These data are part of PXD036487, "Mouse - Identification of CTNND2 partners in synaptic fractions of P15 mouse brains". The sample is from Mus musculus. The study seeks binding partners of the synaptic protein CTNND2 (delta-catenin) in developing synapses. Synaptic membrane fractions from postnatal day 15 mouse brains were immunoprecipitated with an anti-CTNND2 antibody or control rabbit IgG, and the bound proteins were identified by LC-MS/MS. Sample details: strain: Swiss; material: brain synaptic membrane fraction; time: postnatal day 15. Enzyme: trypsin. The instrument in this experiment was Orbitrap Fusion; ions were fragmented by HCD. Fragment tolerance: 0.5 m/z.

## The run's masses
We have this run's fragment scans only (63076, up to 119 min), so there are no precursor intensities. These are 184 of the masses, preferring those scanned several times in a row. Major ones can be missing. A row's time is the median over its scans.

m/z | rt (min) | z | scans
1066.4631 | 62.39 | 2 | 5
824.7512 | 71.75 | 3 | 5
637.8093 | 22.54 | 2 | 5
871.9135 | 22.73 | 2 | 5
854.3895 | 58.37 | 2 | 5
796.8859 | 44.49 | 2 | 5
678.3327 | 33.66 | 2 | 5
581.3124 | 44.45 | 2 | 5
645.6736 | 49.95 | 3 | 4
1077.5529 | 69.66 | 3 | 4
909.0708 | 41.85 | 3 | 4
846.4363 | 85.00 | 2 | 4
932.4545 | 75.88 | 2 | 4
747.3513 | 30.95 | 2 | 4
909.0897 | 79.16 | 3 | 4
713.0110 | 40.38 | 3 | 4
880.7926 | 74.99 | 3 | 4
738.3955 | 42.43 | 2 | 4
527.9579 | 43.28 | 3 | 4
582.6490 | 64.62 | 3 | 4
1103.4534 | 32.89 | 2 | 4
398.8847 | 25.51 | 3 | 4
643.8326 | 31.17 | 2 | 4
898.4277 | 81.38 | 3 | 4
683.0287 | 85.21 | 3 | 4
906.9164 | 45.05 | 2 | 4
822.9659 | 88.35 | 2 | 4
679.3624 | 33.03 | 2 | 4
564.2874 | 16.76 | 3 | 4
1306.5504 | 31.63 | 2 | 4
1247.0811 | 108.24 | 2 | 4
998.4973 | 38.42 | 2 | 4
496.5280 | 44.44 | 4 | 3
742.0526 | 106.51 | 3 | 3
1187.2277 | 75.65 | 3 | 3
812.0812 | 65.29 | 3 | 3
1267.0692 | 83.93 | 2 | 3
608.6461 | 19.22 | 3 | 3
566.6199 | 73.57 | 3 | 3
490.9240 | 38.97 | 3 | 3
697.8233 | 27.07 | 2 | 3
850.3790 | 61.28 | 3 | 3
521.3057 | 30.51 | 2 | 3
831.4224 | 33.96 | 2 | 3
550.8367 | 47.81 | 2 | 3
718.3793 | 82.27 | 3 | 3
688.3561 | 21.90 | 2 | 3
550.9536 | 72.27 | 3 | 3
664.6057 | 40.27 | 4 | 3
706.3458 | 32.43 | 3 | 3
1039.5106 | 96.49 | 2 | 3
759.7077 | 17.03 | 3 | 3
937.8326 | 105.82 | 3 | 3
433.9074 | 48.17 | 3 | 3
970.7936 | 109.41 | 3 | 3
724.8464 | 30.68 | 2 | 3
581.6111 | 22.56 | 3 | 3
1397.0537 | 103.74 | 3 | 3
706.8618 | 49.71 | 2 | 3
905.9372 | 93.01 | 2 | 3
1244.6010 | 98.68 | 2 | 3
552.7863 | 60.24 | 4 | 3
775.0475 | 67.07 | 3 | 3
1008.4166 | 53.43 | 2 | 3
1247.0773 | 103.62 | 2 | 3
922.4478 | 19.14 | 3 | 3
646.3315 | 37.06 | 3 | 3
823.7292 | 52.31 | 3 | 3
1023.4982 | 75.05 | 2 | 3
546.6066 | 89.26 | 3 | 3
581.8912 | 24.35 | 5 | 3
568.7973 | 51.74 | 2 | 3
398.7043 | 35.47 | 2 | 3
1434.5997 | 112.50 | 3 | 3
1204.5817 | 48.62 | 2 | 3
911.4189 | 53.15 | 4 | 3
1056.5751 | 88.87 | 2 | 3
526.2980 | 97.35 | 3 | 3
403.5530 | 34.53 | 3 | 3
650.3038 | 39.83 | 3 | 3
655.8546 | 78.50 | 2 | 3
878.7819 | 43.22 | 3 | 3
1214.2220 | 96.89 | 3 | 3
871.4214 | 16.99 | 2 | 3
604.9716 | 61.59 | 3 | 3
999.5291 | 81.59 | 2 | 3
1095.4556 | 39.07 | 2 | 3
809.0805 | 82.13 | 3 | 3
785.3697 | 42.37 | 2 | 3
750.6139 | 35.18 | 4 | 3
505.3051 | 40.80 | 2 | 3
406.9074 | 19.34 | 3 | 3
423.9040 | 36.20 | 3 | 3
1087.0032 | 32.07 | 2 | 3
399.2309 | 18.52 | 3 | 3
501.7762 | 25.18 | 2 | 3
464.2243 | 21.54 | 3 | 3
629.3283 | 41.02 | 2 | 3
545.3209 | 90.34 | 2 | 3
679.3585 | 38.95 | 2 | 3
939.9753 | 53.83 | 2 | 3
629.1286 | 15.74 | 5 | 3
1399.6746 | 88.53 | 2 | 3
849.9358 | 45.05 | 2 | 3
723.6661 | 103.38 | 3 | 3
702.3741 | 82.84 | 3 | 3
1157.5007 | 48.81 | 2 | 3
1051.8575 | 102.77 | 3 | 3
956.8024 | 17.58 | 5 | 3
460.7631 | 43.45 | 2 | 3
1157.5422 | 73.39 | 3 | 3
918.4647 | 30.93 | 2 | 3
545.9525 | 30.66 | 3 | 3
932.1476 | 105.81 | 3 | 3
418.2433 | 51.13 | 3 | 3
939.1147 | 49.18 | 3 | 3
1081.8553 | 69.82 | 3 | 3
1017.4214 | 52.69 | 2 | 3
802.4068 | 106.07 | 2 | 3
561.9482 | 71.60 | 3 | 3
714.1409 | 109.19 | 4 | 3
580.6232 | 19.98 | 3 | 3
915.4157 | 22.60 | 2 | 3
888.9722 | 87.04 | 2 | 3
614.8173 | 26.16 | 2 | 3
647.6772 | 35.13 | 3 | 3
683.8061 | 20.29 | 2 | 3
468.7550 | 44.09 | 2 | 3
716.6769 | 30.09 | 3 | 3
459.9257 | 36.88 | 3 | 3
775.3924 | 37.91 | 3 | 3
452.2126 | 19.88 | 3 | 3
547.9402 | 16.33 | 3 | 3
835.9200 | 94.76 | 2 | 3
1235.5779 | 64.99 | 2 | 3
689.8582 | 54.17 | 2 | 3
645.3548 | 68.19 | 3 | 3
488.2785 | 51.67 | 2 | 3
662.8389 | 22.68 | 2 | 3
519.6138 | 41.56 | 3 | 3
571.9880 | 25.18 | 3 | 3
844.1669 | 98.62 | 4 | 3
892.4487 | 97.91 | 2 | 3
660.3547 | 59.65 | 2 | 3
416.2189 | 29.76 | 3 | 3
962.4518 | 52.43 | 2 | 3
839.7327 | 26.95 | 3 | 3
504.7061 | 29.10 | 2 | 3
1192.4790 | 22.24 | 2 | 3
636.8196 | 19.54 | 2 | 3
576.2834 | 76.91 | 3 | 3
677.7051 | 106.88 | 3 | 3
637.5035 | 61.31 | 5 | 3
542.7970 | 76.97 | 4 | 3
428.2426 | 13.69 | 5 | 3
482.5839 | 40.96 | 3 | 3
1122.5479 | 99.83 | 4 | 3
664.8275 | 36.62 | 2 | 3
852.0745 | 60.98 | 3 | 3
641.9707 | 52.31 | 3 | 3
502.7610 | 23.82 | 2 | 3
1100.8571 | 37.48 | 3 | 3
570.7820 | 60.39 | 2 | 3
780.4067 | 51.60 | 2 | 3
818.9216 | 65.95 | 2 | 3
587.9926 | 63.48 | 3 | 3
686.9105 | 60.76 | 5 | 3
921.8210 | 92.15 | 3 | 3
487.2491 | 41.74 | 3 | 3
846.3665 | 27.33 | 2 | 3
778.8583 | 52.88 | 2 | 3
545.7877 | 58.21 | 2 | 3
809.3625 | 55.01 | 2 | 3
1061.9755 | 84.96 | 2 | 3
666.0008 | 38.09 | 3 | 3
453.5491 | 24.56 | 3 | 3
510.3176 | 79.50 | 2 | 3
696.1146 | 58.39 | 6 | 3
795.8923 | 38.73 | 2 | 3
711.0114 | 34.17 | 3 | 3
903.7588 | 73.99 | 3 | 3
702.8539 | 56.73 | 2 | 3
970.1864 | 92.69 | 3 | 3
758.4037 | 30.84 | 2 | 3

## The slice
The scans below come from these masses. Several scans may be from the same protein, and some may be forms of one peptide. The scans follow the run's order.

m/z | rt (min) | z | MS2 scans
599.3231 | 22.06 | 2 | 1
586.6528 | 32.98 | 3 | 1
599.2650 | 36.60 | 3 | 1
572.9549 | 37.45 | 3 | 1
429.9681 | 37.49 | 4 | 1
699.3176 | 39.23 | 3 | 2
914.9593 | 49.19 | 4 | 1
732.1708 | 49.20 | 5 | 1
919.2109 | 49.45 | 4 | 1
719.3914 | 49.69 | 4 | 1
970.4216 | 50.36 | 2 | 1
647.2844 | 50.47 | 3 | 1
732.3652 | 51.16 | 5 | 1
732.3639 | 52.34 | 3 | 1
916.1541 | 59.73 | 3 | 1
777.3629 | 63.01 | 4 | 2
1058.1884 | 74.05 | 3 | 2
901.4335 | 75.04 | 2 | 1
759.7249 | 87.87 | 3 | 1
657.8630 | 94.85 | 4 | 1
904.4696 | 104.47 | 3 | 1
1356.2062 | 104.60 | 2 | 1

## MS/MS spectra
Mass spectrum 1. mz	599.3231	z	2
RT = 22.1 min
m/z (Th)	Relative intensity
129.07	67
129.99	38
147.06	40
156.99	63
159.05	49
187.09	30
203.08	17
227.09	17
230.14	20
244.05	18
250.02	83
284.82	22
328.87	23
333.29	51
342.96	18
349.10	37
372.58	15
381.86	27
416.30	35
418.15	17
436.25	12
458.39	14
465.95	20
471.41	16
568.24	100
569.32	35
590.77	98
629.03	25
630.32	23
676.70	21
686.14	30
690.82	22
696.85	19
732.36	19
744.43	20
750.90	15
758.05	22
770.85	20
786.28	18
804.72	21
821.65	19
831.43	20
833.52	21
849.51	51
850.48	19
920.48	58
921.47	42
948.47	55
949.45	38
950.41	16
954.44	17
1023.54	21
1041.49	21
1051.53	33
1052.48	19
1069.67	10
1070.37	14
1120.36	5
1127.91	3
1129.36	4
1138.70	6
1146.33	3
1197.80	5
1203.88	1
Match: RSPLGGPPSVCK
Estimated confidence: very strong
Fragment assignments:
147.06	y1+
250.02	y2+
349.10	y3+
630.32	y6+
954.44	y10+
1041.49	y11+
244.05	b2+
568.24	b6+
284.82	b6++
333.29	b7++
381.86	b8++
849.51	b9+
948.47	b10+
1051.53	b11+
418.15	y4-H2O+
227.09	b2-NH3+
831.43	b9-H2O+
129.07	a1+
436.25	b4-H2O+ or y4+
744.43	y8+ or b8-H2O+
1023.54	a11+ or y11-H2O+
569.32	b6+ isotope
850.48	b9+ isotope
949.45	b10+ isotope
1052.48	b11+ isotope

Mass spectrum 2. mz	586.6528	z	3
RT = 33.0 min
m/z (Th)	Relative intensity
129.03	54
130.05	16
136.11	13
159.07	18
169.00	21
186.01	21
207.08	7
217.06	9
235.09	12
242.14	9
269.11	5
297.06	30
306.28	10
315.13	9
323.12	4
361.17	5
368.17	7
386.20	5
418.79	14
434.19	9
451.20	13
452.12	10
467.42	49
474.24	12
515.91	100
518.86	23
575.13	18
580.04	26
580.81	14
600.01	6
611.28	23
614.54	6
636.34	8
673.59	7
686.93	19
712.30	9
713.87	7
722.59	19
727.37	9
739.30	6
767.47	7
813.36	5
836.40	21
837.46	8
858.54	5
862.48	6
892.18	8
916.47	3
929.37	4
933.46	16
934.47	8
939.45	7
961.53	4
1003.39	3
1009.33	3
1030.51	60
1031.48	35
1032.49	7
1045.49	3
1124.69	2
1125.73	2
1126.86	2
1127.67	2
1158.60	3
Match: EGQATLKPPPQHLWR
Estimated confidence: very strong
Fragment assignments:
361.17	y2+
474.24	y3+
611.28	y4+
306.28	y4++
739.30	y5+
836.40	y6+
418.79	y6++
933.46	y7+
467.42	y7++
1030.51	y8+
515.91	y8++
1158.60	y9+
580.04	y9++
636.34	y10++
686.93	y11++
722.59	y12++
315.13	b3+
386.20	b4+
916.47	y7-NH3+
169.00	b2-H2O+
297.06	b3-H2O+
368.17	b4-H2O+
159.07	imm(W)
837.46	y6+ isotope
934.47	y7+ isotope
1031.48	y8+ isotope

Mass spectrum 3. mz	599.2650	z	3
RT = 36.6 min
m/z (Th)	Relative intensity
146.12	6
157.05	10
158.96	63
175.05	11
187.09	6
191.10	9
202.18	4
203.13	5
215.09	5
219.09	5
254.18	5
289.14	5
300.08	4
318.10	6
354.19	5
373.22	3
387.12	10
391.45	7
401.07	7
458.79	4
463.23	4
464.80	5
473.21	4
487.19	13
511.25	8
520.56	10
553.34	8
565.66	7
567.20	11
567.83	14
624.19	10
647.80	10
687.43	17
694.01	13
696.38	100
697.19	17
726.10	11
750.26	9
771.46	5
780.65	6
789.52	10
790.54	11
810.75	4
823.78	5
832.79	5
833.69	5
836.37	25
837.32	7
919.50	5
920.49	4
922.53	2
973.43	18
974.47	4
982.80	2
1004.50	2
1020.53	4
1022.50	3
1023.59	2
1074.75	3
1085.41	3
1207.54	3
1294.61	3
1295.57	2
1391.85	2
Match: MSWPSSFHGTGTGGGSSR
Estimated confidence: very strong
Fragment assignments:
175.05	y1+
463.23	y5+
836.37	y10+
973.43	y11+
487.19	y11++
1207.54	y13+
1294.61	y14+
647.80	y14++
696.38	y15++
789.52	y16++
832.79	y17++
219.09	b2+
157.05	y1-H2O+
387.12	b3-H2O+
191.10	a2+
158.96	imm(W)
837.32	y10+ isotope
974.47	y11+ isotope
1295.57	y14+ isotope

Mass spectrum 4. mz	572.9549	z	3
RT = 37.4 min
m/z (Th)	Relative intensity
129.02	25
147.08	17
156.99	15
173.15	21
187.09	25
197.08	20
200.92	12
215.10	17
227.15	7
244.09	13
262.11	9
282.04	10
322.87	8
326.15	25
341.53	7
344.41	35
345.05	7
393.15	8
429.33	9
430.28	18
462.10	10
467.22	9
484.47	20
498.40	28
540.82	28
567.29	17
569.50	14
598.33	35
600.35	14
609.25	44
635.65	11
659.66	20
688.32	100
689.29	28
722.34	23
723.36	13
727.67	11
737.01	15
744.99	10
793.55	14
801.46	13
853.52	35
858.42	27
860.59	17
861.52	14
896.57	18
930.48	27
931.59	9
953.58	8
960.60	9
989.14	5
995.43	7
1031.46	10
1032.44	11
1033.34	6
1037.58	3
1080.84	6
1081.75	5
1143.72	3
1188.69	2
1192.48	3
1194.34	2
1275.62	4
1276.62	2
Match: MLNRELTHLSEMSR
Estimated confidence: very strong
Fragment assignments:
262.11	y2+
393.15	y3+
197.08	y3++
609.25	y5+
722.34	y6+
960.60	y8+
737.01	y12++
793.55	y13++
322.87	b5++
858.42	b7+
995.43	b8+
498.40	b8++
598.33	b10++
244.09	y2-H2O+
227.15	b2-H2O+
567.29	p-H2O+++
723.36	y6+ isotope

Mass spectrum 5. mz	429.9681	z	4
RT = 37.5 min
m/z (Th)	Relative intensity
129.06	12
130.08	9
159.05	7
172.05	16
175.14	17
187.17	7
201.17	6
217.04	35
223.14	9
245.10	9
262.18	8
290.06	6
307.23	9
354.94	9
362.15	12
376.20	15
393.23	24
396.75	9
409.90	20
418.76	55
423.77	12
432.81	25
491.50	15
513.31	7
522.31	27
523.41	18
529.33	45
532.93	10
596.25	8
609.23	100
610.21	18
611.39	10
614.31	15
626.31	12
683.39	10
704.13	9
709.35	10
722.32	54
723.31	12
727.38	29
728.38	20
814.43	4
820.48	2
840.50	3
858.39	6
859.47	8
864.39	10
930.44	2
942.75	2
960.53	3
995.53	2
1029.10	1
Same neutral mass as scan 4, at another charge and at about the same time. Shared peaks include that scan's b7+, b8+, y2+, y3+, y5+, y6+ and y8+.
Match: MLNRELTHLSEMSR
Estimated confidence: very strong
Fragment assignments:
175.14	y1+
262.18	y2+
393.23	y3+
522.31	y4+
609.23	y5+
722.32	y6+
859.47	y7+
960.53	y8+
529.33	y13+++
858.39	b7+
995.53	b8+
376.20	y3-NH3+
626.31	b5-H2O+
840.50	b7-H2O+
217.04	a2+
245.10	b2+ or y2-NH3+
610.21	y5+ isotope
723.31	y6+ isotope

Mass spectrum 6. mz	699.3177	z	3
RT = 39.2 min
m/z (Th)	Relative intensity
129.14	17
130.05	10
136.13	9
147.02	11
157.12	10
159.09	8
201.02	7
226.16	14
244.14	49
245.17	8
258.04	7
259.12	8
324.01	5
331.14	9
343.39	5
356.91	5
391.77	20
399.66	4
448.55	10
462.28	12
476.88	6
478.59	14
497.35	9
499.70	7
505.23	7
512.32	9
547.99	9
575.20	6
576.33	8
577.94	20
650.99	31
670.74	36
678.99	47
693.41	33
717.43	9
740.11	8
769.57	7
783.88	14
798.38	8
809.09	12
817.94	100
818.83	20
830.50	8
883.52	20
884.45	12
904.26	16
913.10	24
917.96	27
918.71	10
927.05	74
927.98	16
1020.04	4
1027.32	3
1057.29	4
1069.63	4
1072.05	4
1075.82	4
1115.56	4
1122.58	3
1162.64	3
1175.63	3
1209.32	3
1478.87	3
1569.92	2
Match: RESFLYRSDSDYDMSPK
Estimated confidence: very strong
Fragment assignments:
147.02	y1+
244.14	y2+
331.14	y3+
462.28	y4+
740.11	y6+
1057.29	y9+
650.99	y11++
476.88	b7++
577.94	b9++
678.99	b11++
817.94	b13++
883.52	b14++
927.05	b15++
226.16	y2-H2O+
809.09	b13-H2O++
917.96	b15-H2O++
258.04	a2+
129.14	a1+ or y1-H2O+
693.41	p-H2O+++
136.13	imm(Y)

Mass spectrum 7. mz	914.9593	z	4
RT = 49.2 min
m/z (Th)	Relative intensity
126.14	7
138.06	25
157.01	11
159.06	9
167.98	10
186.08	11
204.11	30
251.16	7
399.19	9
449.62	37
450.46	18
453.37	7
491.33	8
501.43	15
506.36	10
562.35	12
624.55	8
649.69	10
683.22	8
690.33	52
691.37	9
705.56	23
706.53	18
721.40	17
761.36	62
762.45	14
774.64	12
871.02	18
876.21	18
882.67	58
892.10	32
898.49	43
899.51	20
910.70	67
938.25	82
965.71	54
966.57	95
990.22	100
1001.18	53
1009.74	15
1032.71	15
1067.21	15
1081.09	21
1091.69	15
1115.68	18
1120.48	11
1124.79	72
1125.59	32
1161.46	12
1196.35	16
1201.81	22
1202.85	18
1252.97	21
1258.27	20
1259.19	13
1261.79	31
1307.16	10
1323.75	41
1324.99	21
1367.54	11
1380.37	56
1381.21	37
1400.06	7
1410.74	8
Match: RLEAENGPTPSPGRSPLDSQASPGLMLHAGAATSQR
Estimated confidence: strong
Fragment assignments:
491.33	y4+
562.35	y5+
690.33	y7+
761.36	y8+
898.49	y9+
449.62	y9++
506.36	y10++
705.56	y14++
892.10	y18++
1252.97	y25++
399.19	b3+
938.25	b18++
1081.09	b21++
721.40	b21+++
1124.79	b22++
1201.81	b24++
1258.27	b25++
1323.75	b26++
1380.37	b27++
966.57	b28+++
990.22	b29+++
1032.71	b31+++
157.01	y1-H2O+
453.37	b4-NH3+
1115.68	b22-H2O++
910.70	p-H2O++++
691.37	y7+ isotope
762.45	y8+ isotope
899.51	y9+ isotope

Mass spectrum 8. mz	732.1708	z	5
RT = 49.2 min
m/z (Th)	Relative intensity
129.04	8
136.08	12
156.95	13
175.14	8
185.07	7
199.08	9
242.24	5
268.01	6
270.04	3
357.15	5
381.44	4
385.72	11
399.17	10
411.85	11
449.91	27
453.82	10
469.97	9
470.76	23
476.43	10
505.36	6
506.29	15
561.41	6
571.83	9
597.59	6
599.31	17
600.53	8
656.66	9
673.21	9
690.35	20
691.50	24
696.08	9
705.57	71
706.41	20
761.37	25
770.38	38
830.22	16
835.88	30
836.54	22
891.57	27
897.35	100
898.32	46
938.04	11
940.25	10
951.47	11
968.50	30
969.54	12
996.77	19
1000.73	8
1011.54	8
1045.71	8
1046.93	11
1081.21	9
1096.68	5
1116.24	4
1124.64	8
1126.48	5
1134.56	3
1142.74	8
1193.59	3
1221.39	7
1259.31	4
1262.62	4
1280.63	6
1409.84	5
The same neutral mass as scan 7, in a different charge state and at about the same time. Recurring here: scan 7's b3+, b18++, b21++, y7+, y8+, y9++, y10++ and y14++.
Match: RLEAENGPTPSPGRSPLDSQASPGLMLHAGAATSQR
Estimated confidence: very strong
Fragment assignments:
175.14	y1+
690.35	y7+
761.37	y8+
381.44	y8++
449.91	y9++
1011.54	y10+
506.29	y10++
1142.74	y11+
571.83	y11++
1409.84	y14+
705.57	y14++
835.88	y25+++
897.35	y27+++
136.08	b2++
399.17	b3+
599.31	b5+
357.15	b6++
770.38	b7+
385.72	b7++
968.50	b9+
938.04	b18++
1081.21	b21++
951.47	b9-NH3+
1134.56	b11-H2O+
129.04	a1+
242.24	a2+
969.54	b9+ isotope

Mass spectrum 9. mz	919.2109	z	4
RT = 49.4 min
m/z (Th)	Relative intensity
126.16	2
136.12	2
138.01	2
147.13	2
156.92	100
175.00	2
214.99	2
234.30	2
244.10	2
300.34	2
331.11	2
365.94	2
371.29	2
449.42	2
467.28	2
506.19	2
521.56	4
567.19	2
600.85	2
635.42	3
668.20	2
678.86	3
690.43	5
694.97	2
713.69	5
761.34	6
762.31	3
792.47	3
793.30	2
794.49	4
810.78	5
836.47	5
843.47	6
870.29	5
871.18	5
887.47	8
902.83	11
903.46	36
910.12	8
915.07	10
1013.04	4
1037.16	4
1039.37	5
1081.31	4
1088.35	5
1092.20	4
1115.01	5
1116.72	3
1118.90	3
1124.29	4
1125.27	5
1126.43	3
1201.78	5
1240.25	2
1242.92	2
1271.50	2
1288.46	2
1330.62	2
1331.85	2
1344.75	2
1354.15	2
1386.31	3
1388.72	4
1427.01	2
Match: RLEAENGPTPSPGRSPLDSQASPGLM[Oxidation]LHAGAATSQR picked at isotope +1
Estimated confidence: moderate
Lower-ranked matches: RLEAEN[Deamidated]GPTPSPGRSPLDSQASPGLM[Oxidation]LHAGAATSQR, very weak
Fragment assignments for the leading candidate:
175.00	y1+
690.43	y7+
761.34	y8+
792.47	y16++
902.83	y27+++
300.34	b5++
1081.31	b21++
1201.78	b24++
1331.85	b26++
156.92	y1-H2O+
371.29	a3+
762.31	y8+ isotope

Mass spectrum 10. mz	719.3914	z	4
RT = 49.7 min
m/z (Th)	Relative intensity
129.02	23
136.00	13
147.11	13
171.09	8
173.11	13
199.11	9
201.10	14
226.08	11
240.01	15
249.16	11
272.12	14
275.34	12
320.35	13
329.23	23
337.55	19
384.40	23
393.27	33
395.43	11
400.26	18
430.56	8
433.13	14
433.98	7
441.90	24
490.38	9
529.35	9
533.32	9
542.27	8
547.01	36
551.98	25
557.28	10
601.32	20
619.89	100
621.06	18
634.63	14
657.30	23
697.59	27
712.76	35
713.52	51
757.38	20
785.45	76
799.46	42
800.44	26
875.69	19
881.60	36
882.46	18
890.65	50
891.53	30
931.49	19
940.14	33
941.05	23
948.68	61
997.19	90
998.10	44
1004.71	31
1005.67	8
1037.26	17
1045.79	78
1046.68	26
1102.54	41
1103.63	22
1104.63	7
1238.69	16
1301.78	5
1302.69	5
Match: QRPFQQPPPAAVQQAQPMSQITGLKK
Estimated confidence: strong
Fragment assignments:
147.11	y1+
275.34	y2+
1102.54	y10+
551.98	y10++
1301.78	y12+
948.68	y18++
997.19	y19++
1045.79	y20++
697.59	y20+++
657.30	b5+
329.23	b5++
785.45	b6+
393.27	b6++
441.90	b7++
490.38	b8++
129.02	y1-H2O+
757.38	a6+
529.35	b4+ or y5-NH3+
1103.63	y10+ isotope

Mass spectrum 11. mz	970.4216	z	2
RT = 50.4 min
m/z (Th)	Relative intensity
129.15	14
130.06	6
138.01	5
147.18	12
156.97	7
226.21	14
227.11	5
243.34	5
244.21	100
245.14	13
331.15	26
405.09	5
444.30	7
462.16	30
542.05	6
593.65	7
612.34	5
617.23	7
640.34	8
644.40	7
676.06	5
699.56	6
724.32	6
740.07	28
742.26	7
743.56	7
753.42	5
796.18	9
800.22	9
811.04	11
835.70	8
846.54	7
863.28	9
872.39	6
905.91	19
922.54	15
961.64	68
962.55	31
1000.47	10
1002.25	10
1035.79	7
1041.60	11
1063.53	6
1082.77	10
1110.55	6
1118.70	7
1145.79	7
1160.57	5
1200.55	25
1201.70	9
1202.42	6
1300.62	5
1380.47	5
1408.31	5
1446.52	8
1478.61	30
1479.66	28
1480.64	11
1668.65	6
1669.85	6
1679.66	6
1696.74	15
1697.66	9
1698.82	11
Relative to scan 6, the neutral mass is about 156.10 Da lighter. The peaks in common include that scan's y1+, y2+, y3+ and y4+.
Match: ESFLYRSDSDYDMSPK
Estimated confidence: very strong
Fragment assignments:
147.18	y1+
244.21	y2+
331.15	y3+
462.16	y4+
1300.62	y11+
905.91	y15++
640.34	b5+
796.18	b6+
1200.55	b10+
1478.61	b12+
1696.74	b14+
129.15	y1-H2O+
226.21	y2-H2O+
444.30	y4-H2O+
1446.52	y12-NH3+
1679.66	b14-NH3+
612.34	a5+
1668.65	a14+
740.07	b12++ or y6+
961.64	p-H2O++
1201.70	b10+ isotope
1479.66	b12+ isotope
1697.66	b14+ isotope

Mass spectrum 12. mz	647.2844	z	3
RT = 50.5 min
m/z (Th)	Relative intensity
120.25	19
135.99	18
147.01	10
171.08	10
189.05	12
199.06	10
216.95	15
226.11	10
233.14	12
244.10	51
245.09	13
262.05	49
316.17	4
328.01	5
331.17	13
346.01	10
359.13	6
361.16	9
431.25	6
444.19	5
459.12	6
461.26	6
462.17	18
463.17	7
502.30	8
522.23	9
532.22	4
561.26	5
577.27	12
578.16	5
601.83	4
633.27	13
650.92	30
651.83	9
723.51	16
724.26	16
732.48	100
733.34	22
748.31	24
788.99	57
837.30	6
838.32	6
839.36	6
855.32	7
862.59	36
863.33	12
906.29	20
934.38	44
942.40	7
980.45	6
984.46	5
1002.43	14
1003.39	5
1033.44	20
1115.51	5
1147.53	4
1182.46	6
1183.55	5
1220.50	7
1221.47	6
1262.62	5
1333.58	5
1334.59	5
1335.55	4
The same neutral mass as scan 11, in a different charge state and at about the same time. The peaks in common include that scan's y1+, y2+, y3+, y4+ and y15++.
Match: ESFLYRSDSDYDMSPK
Estimated confidence: very strong
Fragment assignments:
147.01	y1+
244.10	y2+
331.17	y3+
462.17	y4+
577.27	y5+
855.32	y7+
942.40	y8+
650.92	y11++
732.48	y12++
788.99	y13++
862.59	y14++
906.29	y15++
216.95	b2+
226.11	y2-H2O+
444.19	y4-H2O+
837.30	y7-H2O+
199.06	b2-H2O+
346.01	b3-H2O+
459.12	b4-H2O+
980.45	b8-H2O+
1182.46	b10-H2O+
189.05	a2+
135.99	imm(Y)
463.17	y4+ isotope
578.16	y5+ isotope
1183.55	b10-H2O+ isotope

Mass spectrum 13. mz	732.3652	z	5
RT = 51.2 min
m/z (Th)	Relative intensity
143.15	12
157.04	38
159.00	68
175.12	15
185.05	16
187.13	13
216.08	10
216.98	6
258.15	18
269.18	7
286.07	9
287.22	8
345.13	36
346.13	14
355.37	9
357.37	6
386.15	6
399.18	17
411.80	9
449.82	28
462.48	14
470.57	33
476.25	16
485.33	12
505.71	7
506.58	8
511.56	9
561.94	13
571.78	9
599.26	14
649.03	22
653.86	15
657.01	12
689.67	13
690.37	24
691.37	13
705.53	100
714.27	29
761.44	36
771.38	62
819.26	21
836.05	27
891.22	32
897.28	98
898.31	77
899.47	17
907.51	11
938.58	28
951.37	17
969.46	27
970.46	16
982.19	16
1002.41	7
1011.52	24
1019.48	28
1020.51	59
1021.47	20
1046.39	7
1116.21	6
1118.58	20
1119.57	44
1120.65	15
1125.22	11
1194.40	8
Relative to scan 8, the neutral mass is about 0.97 Da heavier. Recurring here: scan 8's y8+, y9++, y10+, y10++, y11++, y14++, y25+++ and y27+++.
Match: RLEAEN[Deamidated]GPTPSPGRSPLDSQASPGLMLHAGAATSQR
Estimated confidence: very strong
Fragment assignments:
175.12	y1+
690.37	y7+
761.44	y8+
449.82	y9++
1011.52	y10+
506.58	y10++
571.78	y11++
657.01	y13++
705.53	y14++
836.05	y25+++
897.28	y27+++
1020.51	y31+++
399.18	b3+
599.26	b5+
714.27	b6+
771.38	b7+
386.15	b7++
969.46	b9+
485.33	b9++
938.58	b18++
1125.22	b22++
1119.57	b34+++
157.04	y1-H2O+
951.37	b9-H2O+
1116.21	b22-H2O++
982.19	b19++ or y30+++
691.37	y7+ isotope
970.46	b9+ isotope

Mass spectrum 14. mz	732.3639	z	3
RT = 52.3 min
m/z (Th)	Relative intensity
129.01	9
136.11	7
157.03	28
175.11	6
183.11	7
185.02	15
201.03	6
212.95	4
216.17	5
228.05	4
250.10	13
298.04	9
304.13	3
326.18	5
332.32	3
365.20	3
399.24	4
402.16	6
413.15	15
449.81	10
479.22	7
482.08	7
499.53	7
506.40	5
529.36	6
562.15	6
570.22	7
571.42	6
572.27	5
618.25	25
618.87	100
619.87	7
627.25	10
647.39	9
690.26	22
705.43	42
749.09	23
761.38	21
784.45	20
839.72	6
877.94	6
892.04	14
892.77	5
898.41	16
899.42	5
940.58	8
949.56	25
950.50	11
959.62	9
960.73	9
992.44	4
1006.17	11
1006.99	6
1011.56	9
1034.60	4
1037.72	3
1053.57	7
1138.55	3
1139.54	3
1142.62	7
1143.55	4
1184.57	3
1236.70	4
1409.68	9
Compared with scan 7, this peptide measures about 1461.74 Da lighter. Recurring here: scan 7's y5+, y7+, y8+, y9+, y9++, y10++, y14++ and y18++.
Match: SPLDSQASPGLMLHAGAATSQR
Estimated confidence: very strong
Fragment assignments:
175.11	y1+
562.15	y5+
690.26	y7+
761.38	y8+
898.41	y9+
449.81	y9++
1011.56	y10+
506.40	y10++
1142.62	y11+
1409.68	y14+
705.43	y14++
749.09	y15++
784.45	y16++
892.04	y18++
949.56	y19++
1006.17	y20++
185.02	b2+
298.04	b3+
413.15	b4+
1053.57	b11+
1184.57	b12+
482.08	b5-H2O+
157.03	a2+ or y1-H2O+
899.42	y9+ isotope
1143.55	y11+ isotope

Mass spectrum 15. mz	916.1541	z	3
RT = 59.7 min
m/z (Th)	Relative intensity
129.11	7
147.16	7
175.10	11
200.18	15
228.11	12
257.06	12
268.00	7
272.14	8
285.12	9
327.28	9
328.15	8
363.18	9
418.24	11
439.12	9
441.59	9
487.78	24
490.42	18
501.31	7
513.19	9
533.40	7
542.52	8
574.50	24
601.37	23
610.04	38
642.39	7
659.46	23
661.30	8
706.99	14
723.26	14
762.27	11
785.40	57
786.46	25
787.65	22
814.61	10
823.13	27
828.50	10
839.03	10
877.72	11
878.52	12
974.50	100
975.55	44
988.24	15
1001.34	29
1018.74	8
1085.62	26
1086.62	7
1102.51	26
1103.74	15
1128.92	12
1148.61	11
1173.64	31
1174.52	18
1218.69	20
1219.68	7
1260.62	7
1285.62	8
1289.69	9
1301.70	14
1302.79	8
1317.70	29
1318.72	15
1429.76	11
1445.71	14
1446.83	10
Compared with scan 10, the neutral mass is about 128.10 Da lighter. Shared peaks include scan 10's b6+, b8++ and y1+. Moved by the same mass, divided by the ion's charge: that scan's y10+ to 974.50 (y9+ here), y10++ to 487.78 (y9++ here), y12+ to 1173.64 (y11+ here).
Match: QRPFQQPPPAAVQQAQPMSQITGLK
Estimated confidence: very strong
Fragment assignments:
147.16	y1+
418.24	y4+
974.50	y9+
487.78	y9++
1102.51	y10+
1173.64	y11+
1301.70	y12+
1429.76	y13+
285.12	b2+
785.40	b6+
490.42	b8++
574.50	b10++
1218.69	b11+
610.04	b11++
1317.70	b12+
1445.71	b13+
723.26	b13++
823.13	b15++
1001.34	b18++
129.11	y1-H2O+
1085.62	y10-NH3+
268.00	b2-NH3+
501.31	a4+
659.46	y6+ or b12++
786.46	b6+ isotope
975.55	y9+ isotope
1086.62	y10-NH3+ isotope
1174.52	y11+ isotope
1219.68	b11+ isotope
1302.79	y12+ isotope
1318.72	b12+ isotope
1446.83	b13+ isotope

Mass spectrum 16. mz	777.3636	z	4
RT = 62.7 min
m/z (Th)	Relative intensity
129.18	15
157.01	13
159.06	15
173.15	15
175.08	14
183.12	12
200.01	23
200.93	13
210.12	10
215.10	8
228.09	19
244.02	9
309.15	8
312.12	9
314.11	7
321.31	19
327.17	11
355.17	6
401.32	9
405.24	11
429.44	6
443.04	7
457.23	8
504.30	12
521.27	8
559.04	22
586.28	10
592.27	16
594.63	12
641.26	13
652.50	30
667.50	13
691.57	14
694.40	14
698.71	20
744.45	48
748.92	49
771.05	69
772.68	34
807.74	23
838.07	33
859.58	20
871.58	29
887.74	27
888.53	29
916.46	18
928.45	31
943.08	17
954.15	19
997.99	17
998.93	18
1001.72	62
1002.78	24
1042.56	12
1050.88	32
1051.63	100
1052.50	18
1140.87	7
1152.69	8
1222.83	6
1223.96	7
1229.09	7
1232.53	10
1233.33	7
Match: CPTDELSLSNCAVVNEKDFQSGQHVMVR
Estimated confidence: very strong
Fragment assignments:
175.08	y1+
405.24	y3+
504.30	y4+
457.23	y8++
521.27	y9++
652.50	y11++
838.07	y14++
559.04	y14+++
887.74	y15++
592.27	y15+++
1001.72	y27+++
859.58	b8+
1140.87	b21++
183.12	b2-H2O+
1042.56	b10-H2O+
173.15	a2+
641.26	y5+ or b6-H2O+

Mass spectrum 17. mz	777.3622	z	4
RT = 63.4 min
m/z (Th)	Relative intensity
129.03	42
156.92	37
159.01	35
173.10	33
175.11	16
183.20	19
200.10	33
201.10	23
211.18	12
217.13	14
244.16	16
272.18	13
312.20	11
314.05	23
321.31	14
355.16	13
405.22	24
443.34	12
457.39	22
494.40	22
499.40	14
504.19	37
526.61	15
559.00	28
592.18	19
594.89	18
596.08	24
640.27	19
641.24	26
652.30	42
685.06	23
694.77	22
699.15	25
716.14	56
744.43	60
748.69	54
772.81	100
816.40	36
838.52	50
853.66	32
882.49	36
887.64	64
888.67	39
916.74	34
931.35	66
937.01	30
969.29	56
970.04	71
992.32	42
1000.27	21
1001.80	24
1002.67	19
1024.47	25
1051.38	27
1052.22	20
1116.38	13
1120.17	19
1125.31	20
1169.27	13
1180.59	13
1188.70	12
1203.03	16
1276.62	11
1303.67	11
Same precursor as scan 16. The peaks in common include scan 16's y1+, y3+, y4+, y8++, y11++, y14+++, y15++ and y15+++.
Match: CPTDELSLSNCAVVNEKDFQSGQHVMVR
Estimated confidence: very strong
Fragment assignments:
175.11	y1+
405.22	y3+
504.19	y4+
457.39	y8++
1188.70	y10+
594.89	y10++
1303.67	y11+
652.30	y11++
559.00	y14+++
887.64	y15++
592.18	y15+++
937.01	y16++
183.20	b2-H2O+
173.10	a2+
641.24	y5+ or b6-H2O+
772.81	p-H2O++++

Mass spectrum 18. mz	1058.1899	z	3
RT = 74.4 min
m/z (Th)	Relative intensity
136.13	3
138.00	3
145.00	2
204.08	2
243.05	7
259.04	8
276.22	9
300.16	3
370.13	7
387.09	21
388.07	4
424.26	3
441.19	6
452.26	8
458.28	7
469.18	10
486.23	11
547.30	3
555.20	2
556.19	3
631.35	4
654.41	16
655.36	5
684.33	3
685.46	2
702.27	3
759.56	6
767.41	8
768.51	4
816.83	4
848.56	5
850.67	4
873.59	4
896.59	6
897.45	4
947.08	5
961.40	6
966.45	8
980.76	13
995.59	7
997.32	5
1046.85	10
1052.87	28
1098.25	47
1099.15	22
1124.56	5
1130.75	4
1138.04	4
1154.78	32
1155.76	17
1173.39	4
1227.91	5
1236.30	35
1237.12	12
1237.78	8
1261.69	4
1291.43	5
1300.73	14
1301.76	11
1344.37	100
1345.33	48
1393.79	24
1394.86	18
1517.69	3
Match: SGNQVSEYISNTFLDKQHEVEIPSPTPR
Estimated confidence: very strong
Fragment assignments:
654.41	y6+
767.41	y7+
995.59	y9+
1124.56	y10+
1261.69	y11+
631.35	y11++
1517.69	y13+
816.83	y14++
873.59	y15++
947.08	y16++
1098.25	y19++
1154.78	y20++
1236.30	y21++
1300.73	y22++
1344.37	y23++
1393.79	y24++
145.00	b2+
259.04	b3+
387.09	b4+
486.23	b5+
702.27	b7+
452.26	y4-H2O+
370.13	b4-NH3+
469.18	b5-NH3+
555.20	b6-H2O+
556.19	b6-NH3+
684.33	b7-H2O+
961.40	b9-NH3+
136.13	imm(Y)
388.07	b4+ isotope
655.36	y6+ isotope
768.51	y7+ isotope

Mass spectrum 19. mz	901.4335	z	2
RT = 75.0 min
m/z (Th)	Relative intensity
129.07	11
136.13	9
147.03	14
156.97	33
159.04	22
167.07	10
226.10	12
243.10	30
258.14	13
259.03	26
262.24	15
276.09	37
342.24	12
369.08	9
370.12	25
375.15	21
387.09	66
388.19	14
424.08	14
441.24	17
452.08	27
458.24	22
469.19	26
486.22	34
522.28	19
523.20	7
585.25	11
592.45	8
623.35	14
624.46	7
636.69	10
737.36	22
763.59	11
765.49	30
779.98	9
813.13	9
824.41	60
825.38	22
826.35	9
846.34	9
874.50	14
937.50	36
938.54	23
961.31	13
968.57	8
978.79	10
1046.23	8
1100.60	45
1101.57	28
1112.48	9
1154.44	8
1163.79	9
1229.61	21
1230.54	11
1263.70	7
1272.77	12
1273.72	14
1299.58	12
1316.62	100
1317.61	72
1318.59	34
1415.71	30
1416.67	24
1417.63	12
Against scan 18, the neutral mass is about 1370.70 Da lighter. Recurring here: that scan's b3+, b4+ and b5+. Moved by the same mass: that scan's y13+ to 147.03 (y1+ here).
Match: SGNQVSEYISNTFLDK
Estimated confidence: very strong
Fragment assignments:
147.03	y1+
262.24	y2+
375.15	y3+
522.28	y4+
623.35	y5+
737.36	y6+
824.41	y7+
937.50	y8+
1100.60	y9+
1229.61	y10+
1316.62	y11+
1415.71	y12+
259.03	b3+
387.09	b4+
486.22	b5+
129.07	y1-H2O+
1299.58	y11-NH3+
369.08	b4-H2O+
370.12	b4-NH3+
469.19	b5-NH3+
1263.70	b12-NH3+
458.24	a5+
136.13	imm(Y)
388.19	b4+ isotope
523.20	y4+ isotope
624.46	y5+ isotope
825.38	y7+ isotope
938.54	y8+ isotope
1101.57	y9+ isotope
1230.54	y10+ isotope
1317.61	y11+ isotope
1416.67	y12+ isotope

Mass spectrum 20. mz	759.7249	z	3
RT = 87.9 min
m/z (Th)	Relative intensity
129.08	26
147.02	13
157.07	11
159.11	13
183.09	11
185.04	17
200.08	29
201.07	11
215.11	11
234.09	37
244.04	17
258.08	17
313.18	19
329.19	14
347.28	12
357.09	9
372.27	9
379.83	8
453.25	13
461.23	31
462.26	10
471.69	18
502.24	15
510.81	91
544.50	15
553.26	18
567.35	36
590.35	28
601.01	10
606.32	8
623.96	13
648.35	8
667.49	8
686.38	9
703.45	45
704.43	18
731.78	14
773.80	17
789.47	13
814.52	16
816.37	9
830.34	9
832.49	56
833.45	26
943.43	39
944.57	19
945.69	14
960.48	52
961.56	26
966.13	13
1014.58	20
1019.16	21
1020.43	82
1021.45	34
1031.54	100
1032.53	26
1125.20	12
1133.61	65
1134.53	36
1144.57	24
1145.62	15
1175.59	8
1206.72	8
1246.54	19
Match: FGVKTDQEDLLAQELENLSK
Estimated confidence: very strong
Fragment assignments:
147.02	y1+
234.09	y2+
347.28	y3+
461.23	y4+
590.35	y5+
703.45	y6+
832.49	y7+
960.48	y8+
1031.54	y9+
1144.57	y10+
648.35	b6+
453.25	b8++
1020.43	b9+
510.81	b9++
1133.61	b10+
567.35	b10++
1246.54	b11+
623.96	b11++
966.13	b17++
129.08	y1-H2O+
329.19	y3-H2O+
686.38	y6-NH3+
943.43	y8-NH3+
462.26	y4+ isotope
704.43	y6+ isotope
833.45	y7+ isotope
944.57	y8-NH3+ isotope
961.56	y8+ isotope
1021.45	b9+ isotope
1032.53	y9+ isotope
1134.53	b10+ isotope
1145.62	y10+ isotope

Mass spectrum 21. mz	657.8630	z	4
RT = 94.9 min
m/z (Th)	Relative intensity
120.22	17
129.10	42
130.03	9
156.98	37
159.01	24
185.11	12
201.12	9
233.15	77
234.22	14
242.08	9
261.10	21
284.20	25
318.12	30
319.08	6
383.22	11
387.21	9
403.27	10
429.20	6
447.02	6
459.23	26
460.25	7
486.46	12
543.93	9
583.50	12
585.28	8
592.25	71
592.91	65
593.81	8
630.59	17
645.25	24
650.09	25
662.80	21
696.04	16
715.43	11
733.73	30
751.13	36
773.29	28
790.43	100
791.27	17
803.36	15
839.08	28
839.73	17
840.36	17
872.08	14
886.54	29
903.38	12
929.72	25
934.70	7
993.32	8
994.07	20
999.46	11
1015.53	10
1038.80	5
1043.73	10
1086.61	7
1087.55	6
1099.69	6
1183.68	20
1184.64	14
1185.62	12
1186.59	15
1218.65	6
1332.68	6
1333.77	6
Match: LFGLLVKDIEAMDPSILKGEPASGK
Estimated confidence: very strong
Fragment assignments:
459.23	y5+
645.25	y7+
773.29	y8+
387.21	y8++
999.46	y10+
1086.61	y11+
1183.68	y12+
592.25	y12++
650.09	y13++
715.43	y14++
751.13	y15++
929.72	y18++
662.80	y19+++
696.04	y20+++
1099.69	y21++
733.73	y21+++
790.43	y23+++
261.10	b2+
318.12	b3+
129.10	y1-H2O+
583.50	y12-H2O++
233.15	a2+
403.27	a4+
543.93	y11++ or y16+++
872.08	y17++ or b16++
886.54	b8+ or y9+
460.25	y5+ isotope
1087.55	y11+ isotope

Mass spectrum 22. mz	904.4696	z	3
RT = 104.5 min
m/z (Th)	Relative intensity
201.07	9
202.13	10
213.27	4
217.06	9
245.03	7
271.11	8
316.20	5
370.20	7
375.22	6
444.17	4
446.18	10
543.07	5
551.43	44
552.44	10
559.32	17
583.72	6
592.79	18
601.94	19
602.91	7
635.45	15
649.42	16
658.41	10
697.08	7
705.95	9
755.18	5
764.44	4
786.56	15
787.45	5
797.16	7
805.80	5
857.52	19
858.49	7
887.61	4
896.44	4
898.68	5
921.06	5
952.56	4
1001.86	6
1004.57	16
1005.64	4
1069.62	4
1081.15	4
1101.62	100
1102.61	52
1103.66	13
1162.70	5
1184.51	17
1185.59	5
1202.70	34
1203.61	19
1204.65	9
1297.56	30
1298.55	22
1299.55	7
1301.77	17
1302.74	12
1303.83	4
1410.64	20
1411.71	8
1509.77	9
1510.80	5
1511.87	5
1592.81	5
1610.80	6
Match: NSSVASEAHGEDLIVTPFAQVLASLR
Estimated confidence: very strong
Fragment assignments:
375.22	y3+
446.18	y4+
559.32	y5+
658.41	y6+
786.56	y7+
857.52	y8+
1004.57	y9+
1101.62	y10+
551.43	y10++
1202.70	y11+
601.94	y11++
1301.77	y12+
764.44	y14++
1162.70	y22++
202.13	b2+
1184.51	b12+
592.79	b12++
1297.56	b13+
649.42	b13++
1410.64	b14+
705.95	b14++
1509.77	b15+
1610.80	b16+
805.80	b16++
370.20	b4-H2O+
1592.81	b16-H2O+
898.68	p-H2O+++
787.45	y7+ isotope
858.49	y8+ isotope
1005.64	y9+ isotope
1102.61	y10+ isotope
1185.59	b12+ isotope
1203.61	y11+ isotope
1298.55	b13+ isotope
1302.74	y12+ isotope
1411.71	b14+ isotope
1510.80	b15+ isotope

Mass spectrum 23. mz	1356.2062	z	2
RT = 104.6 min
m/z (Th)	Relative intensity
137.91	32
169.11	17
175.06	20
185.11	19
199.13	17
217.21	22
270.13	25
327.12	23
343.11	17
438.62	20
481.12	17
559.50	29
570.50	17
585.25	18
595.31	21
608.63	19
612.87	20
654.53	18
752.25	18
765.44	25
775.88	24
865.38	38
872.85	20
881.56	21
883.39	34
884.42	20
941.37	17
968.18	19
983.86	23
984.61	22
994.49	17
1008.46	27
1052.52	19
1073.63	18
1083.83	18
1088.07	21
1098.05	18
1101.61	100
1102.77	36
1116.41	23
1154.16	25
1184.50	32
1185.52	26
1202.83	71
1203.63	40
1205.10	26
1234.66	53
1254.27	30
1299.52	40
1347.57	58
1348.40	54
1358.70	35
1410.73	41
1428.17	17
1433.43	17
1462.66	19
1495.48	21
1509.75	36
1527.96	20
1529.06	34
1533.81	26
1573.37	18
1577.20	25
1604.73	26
Same neutral mass as scan 22, at another charge and at about the same time. The peaks in common include that scan's b12+, b14+, b15+, y5+, y10+ and y11+.
Match: NSSVASEAHGEDLIVTPFAQVLASLR
Estimated confidence: strong
Fragment assignments:
175.06	y1+
559.50	y5+
1101.61	y10+
1202.83	y11+
1527.96	y14+
983.86	y18++
1083.83	y20++
1299.52	y25++
883.39	b9+
1184.50	b12+
1410.73	b14+
1509.75	b15+
270.13	y2-H2O+
185.11	b2-NH3+
865.38	b9-H2O+
1052.52	b11-NH3+
1347.57	p-H2O++
884.42	b9+ isotope
1102.77	y10+ isotope
1185.52	b12+ isotope
1203.63	y11+ isotope

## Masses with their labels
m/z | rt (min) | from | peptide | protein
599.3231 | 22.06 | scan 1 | RSPLGGPPSVCK | Pde4a
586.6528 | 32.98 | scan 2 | EGQATLKPPPQHLWR | Pde4a
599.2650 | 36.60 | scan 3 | MSWPSSFHGTGTGGGSSR | Pde4a
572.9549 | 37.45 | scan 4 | MLNRELTHLSEMSR | Pde4a (or a close relative)
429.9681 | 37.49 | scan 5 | MLNRELTHLSEMSR | Pde4a (or a close relative)
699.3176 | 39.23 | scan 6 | RESFLYRSDSDYDMSPK | Pde4a
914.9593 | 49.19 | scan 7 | RLEAENGPTPSPGRSPLDSQASPGLMLHAGAATSQR | Pde4a
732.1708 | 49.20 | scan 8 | RLEAENGPTPSPGRSPLDSQASPGLMLHAGAATSQR | Pde4a
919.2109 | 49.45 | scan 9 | RLEAENGPTPSPGRSPLDSQASPGLM[Oxidation]LHAGAATSQR picked at isotope +1 (uncertain) | Pde4a, if the peptide is right
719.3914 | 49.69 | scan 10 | QRPFQQPPPAAVQQAQPMSQITGLKK | Pde4a
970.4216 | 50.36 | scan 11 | ESFLYRSDSDYDMSPK | Pde4a
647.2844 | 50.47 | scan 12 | ESFLYRSDSDYDMSPK | Pde4a
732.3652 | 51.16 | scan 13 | RLEAEN[Deamidated]GPTPSPGRSPLDSQASPGLMLHAGAATSQR | Pde4a
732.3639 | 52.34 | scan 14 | SPLDSQASPGLMLHAGAATSQR | Pde4a
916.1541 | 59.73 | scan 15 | QRPFQQPPPAAVQQAQPMSQITGLK | Pde4a
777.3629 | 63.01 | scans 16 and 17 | CPTDELSLSNCAVVNEKDFQSGQHVMVR | Nsf
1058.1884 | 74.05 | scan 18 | SGNQVSEYISNTFLDKQHEVEIPSPTPR | Pde4a
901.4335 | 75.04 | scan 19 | SGNQVSEYISNTFLDK | Pde4a (or a close relative)
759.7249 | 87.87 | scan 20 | FGVKTDQEDLLAQELENLSK | Pde4a
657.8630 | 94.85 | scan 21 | LFGLLVKDIEAMDPSILKGEPASGK | Nsf
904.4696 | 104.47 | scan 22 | NSSVASEAHGEDLIVTPFAQVLASLR | Pde4a
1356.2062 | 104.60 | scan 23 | NSSVASEAHGEDLIVTPFAQVLASLR | Pde4a

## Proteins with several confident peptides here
- Scans 1, 2, 3, 4, 5, 6, 7, 8, 10, 11, 12, 13, 14, 15, 18, 19, 20, 22 and 23: 14 peptides of 3',5'-cyclic-AMP phosphodiesterase 4A (Pde4a, O89084). These scans cover residues 21-35, 84-154, 159-184, 203-214, 260-327 and 341-360 of its 844 residues. 2 of the peptides could also come from a close relative. Scan 9 may belong here too.
- Scans 16, 17 and 21: 2 peptides of Vesicle-fusing ATPase (Nsf, P46460). These scans cover residues 11-38 and 144-168 of its 744 residues.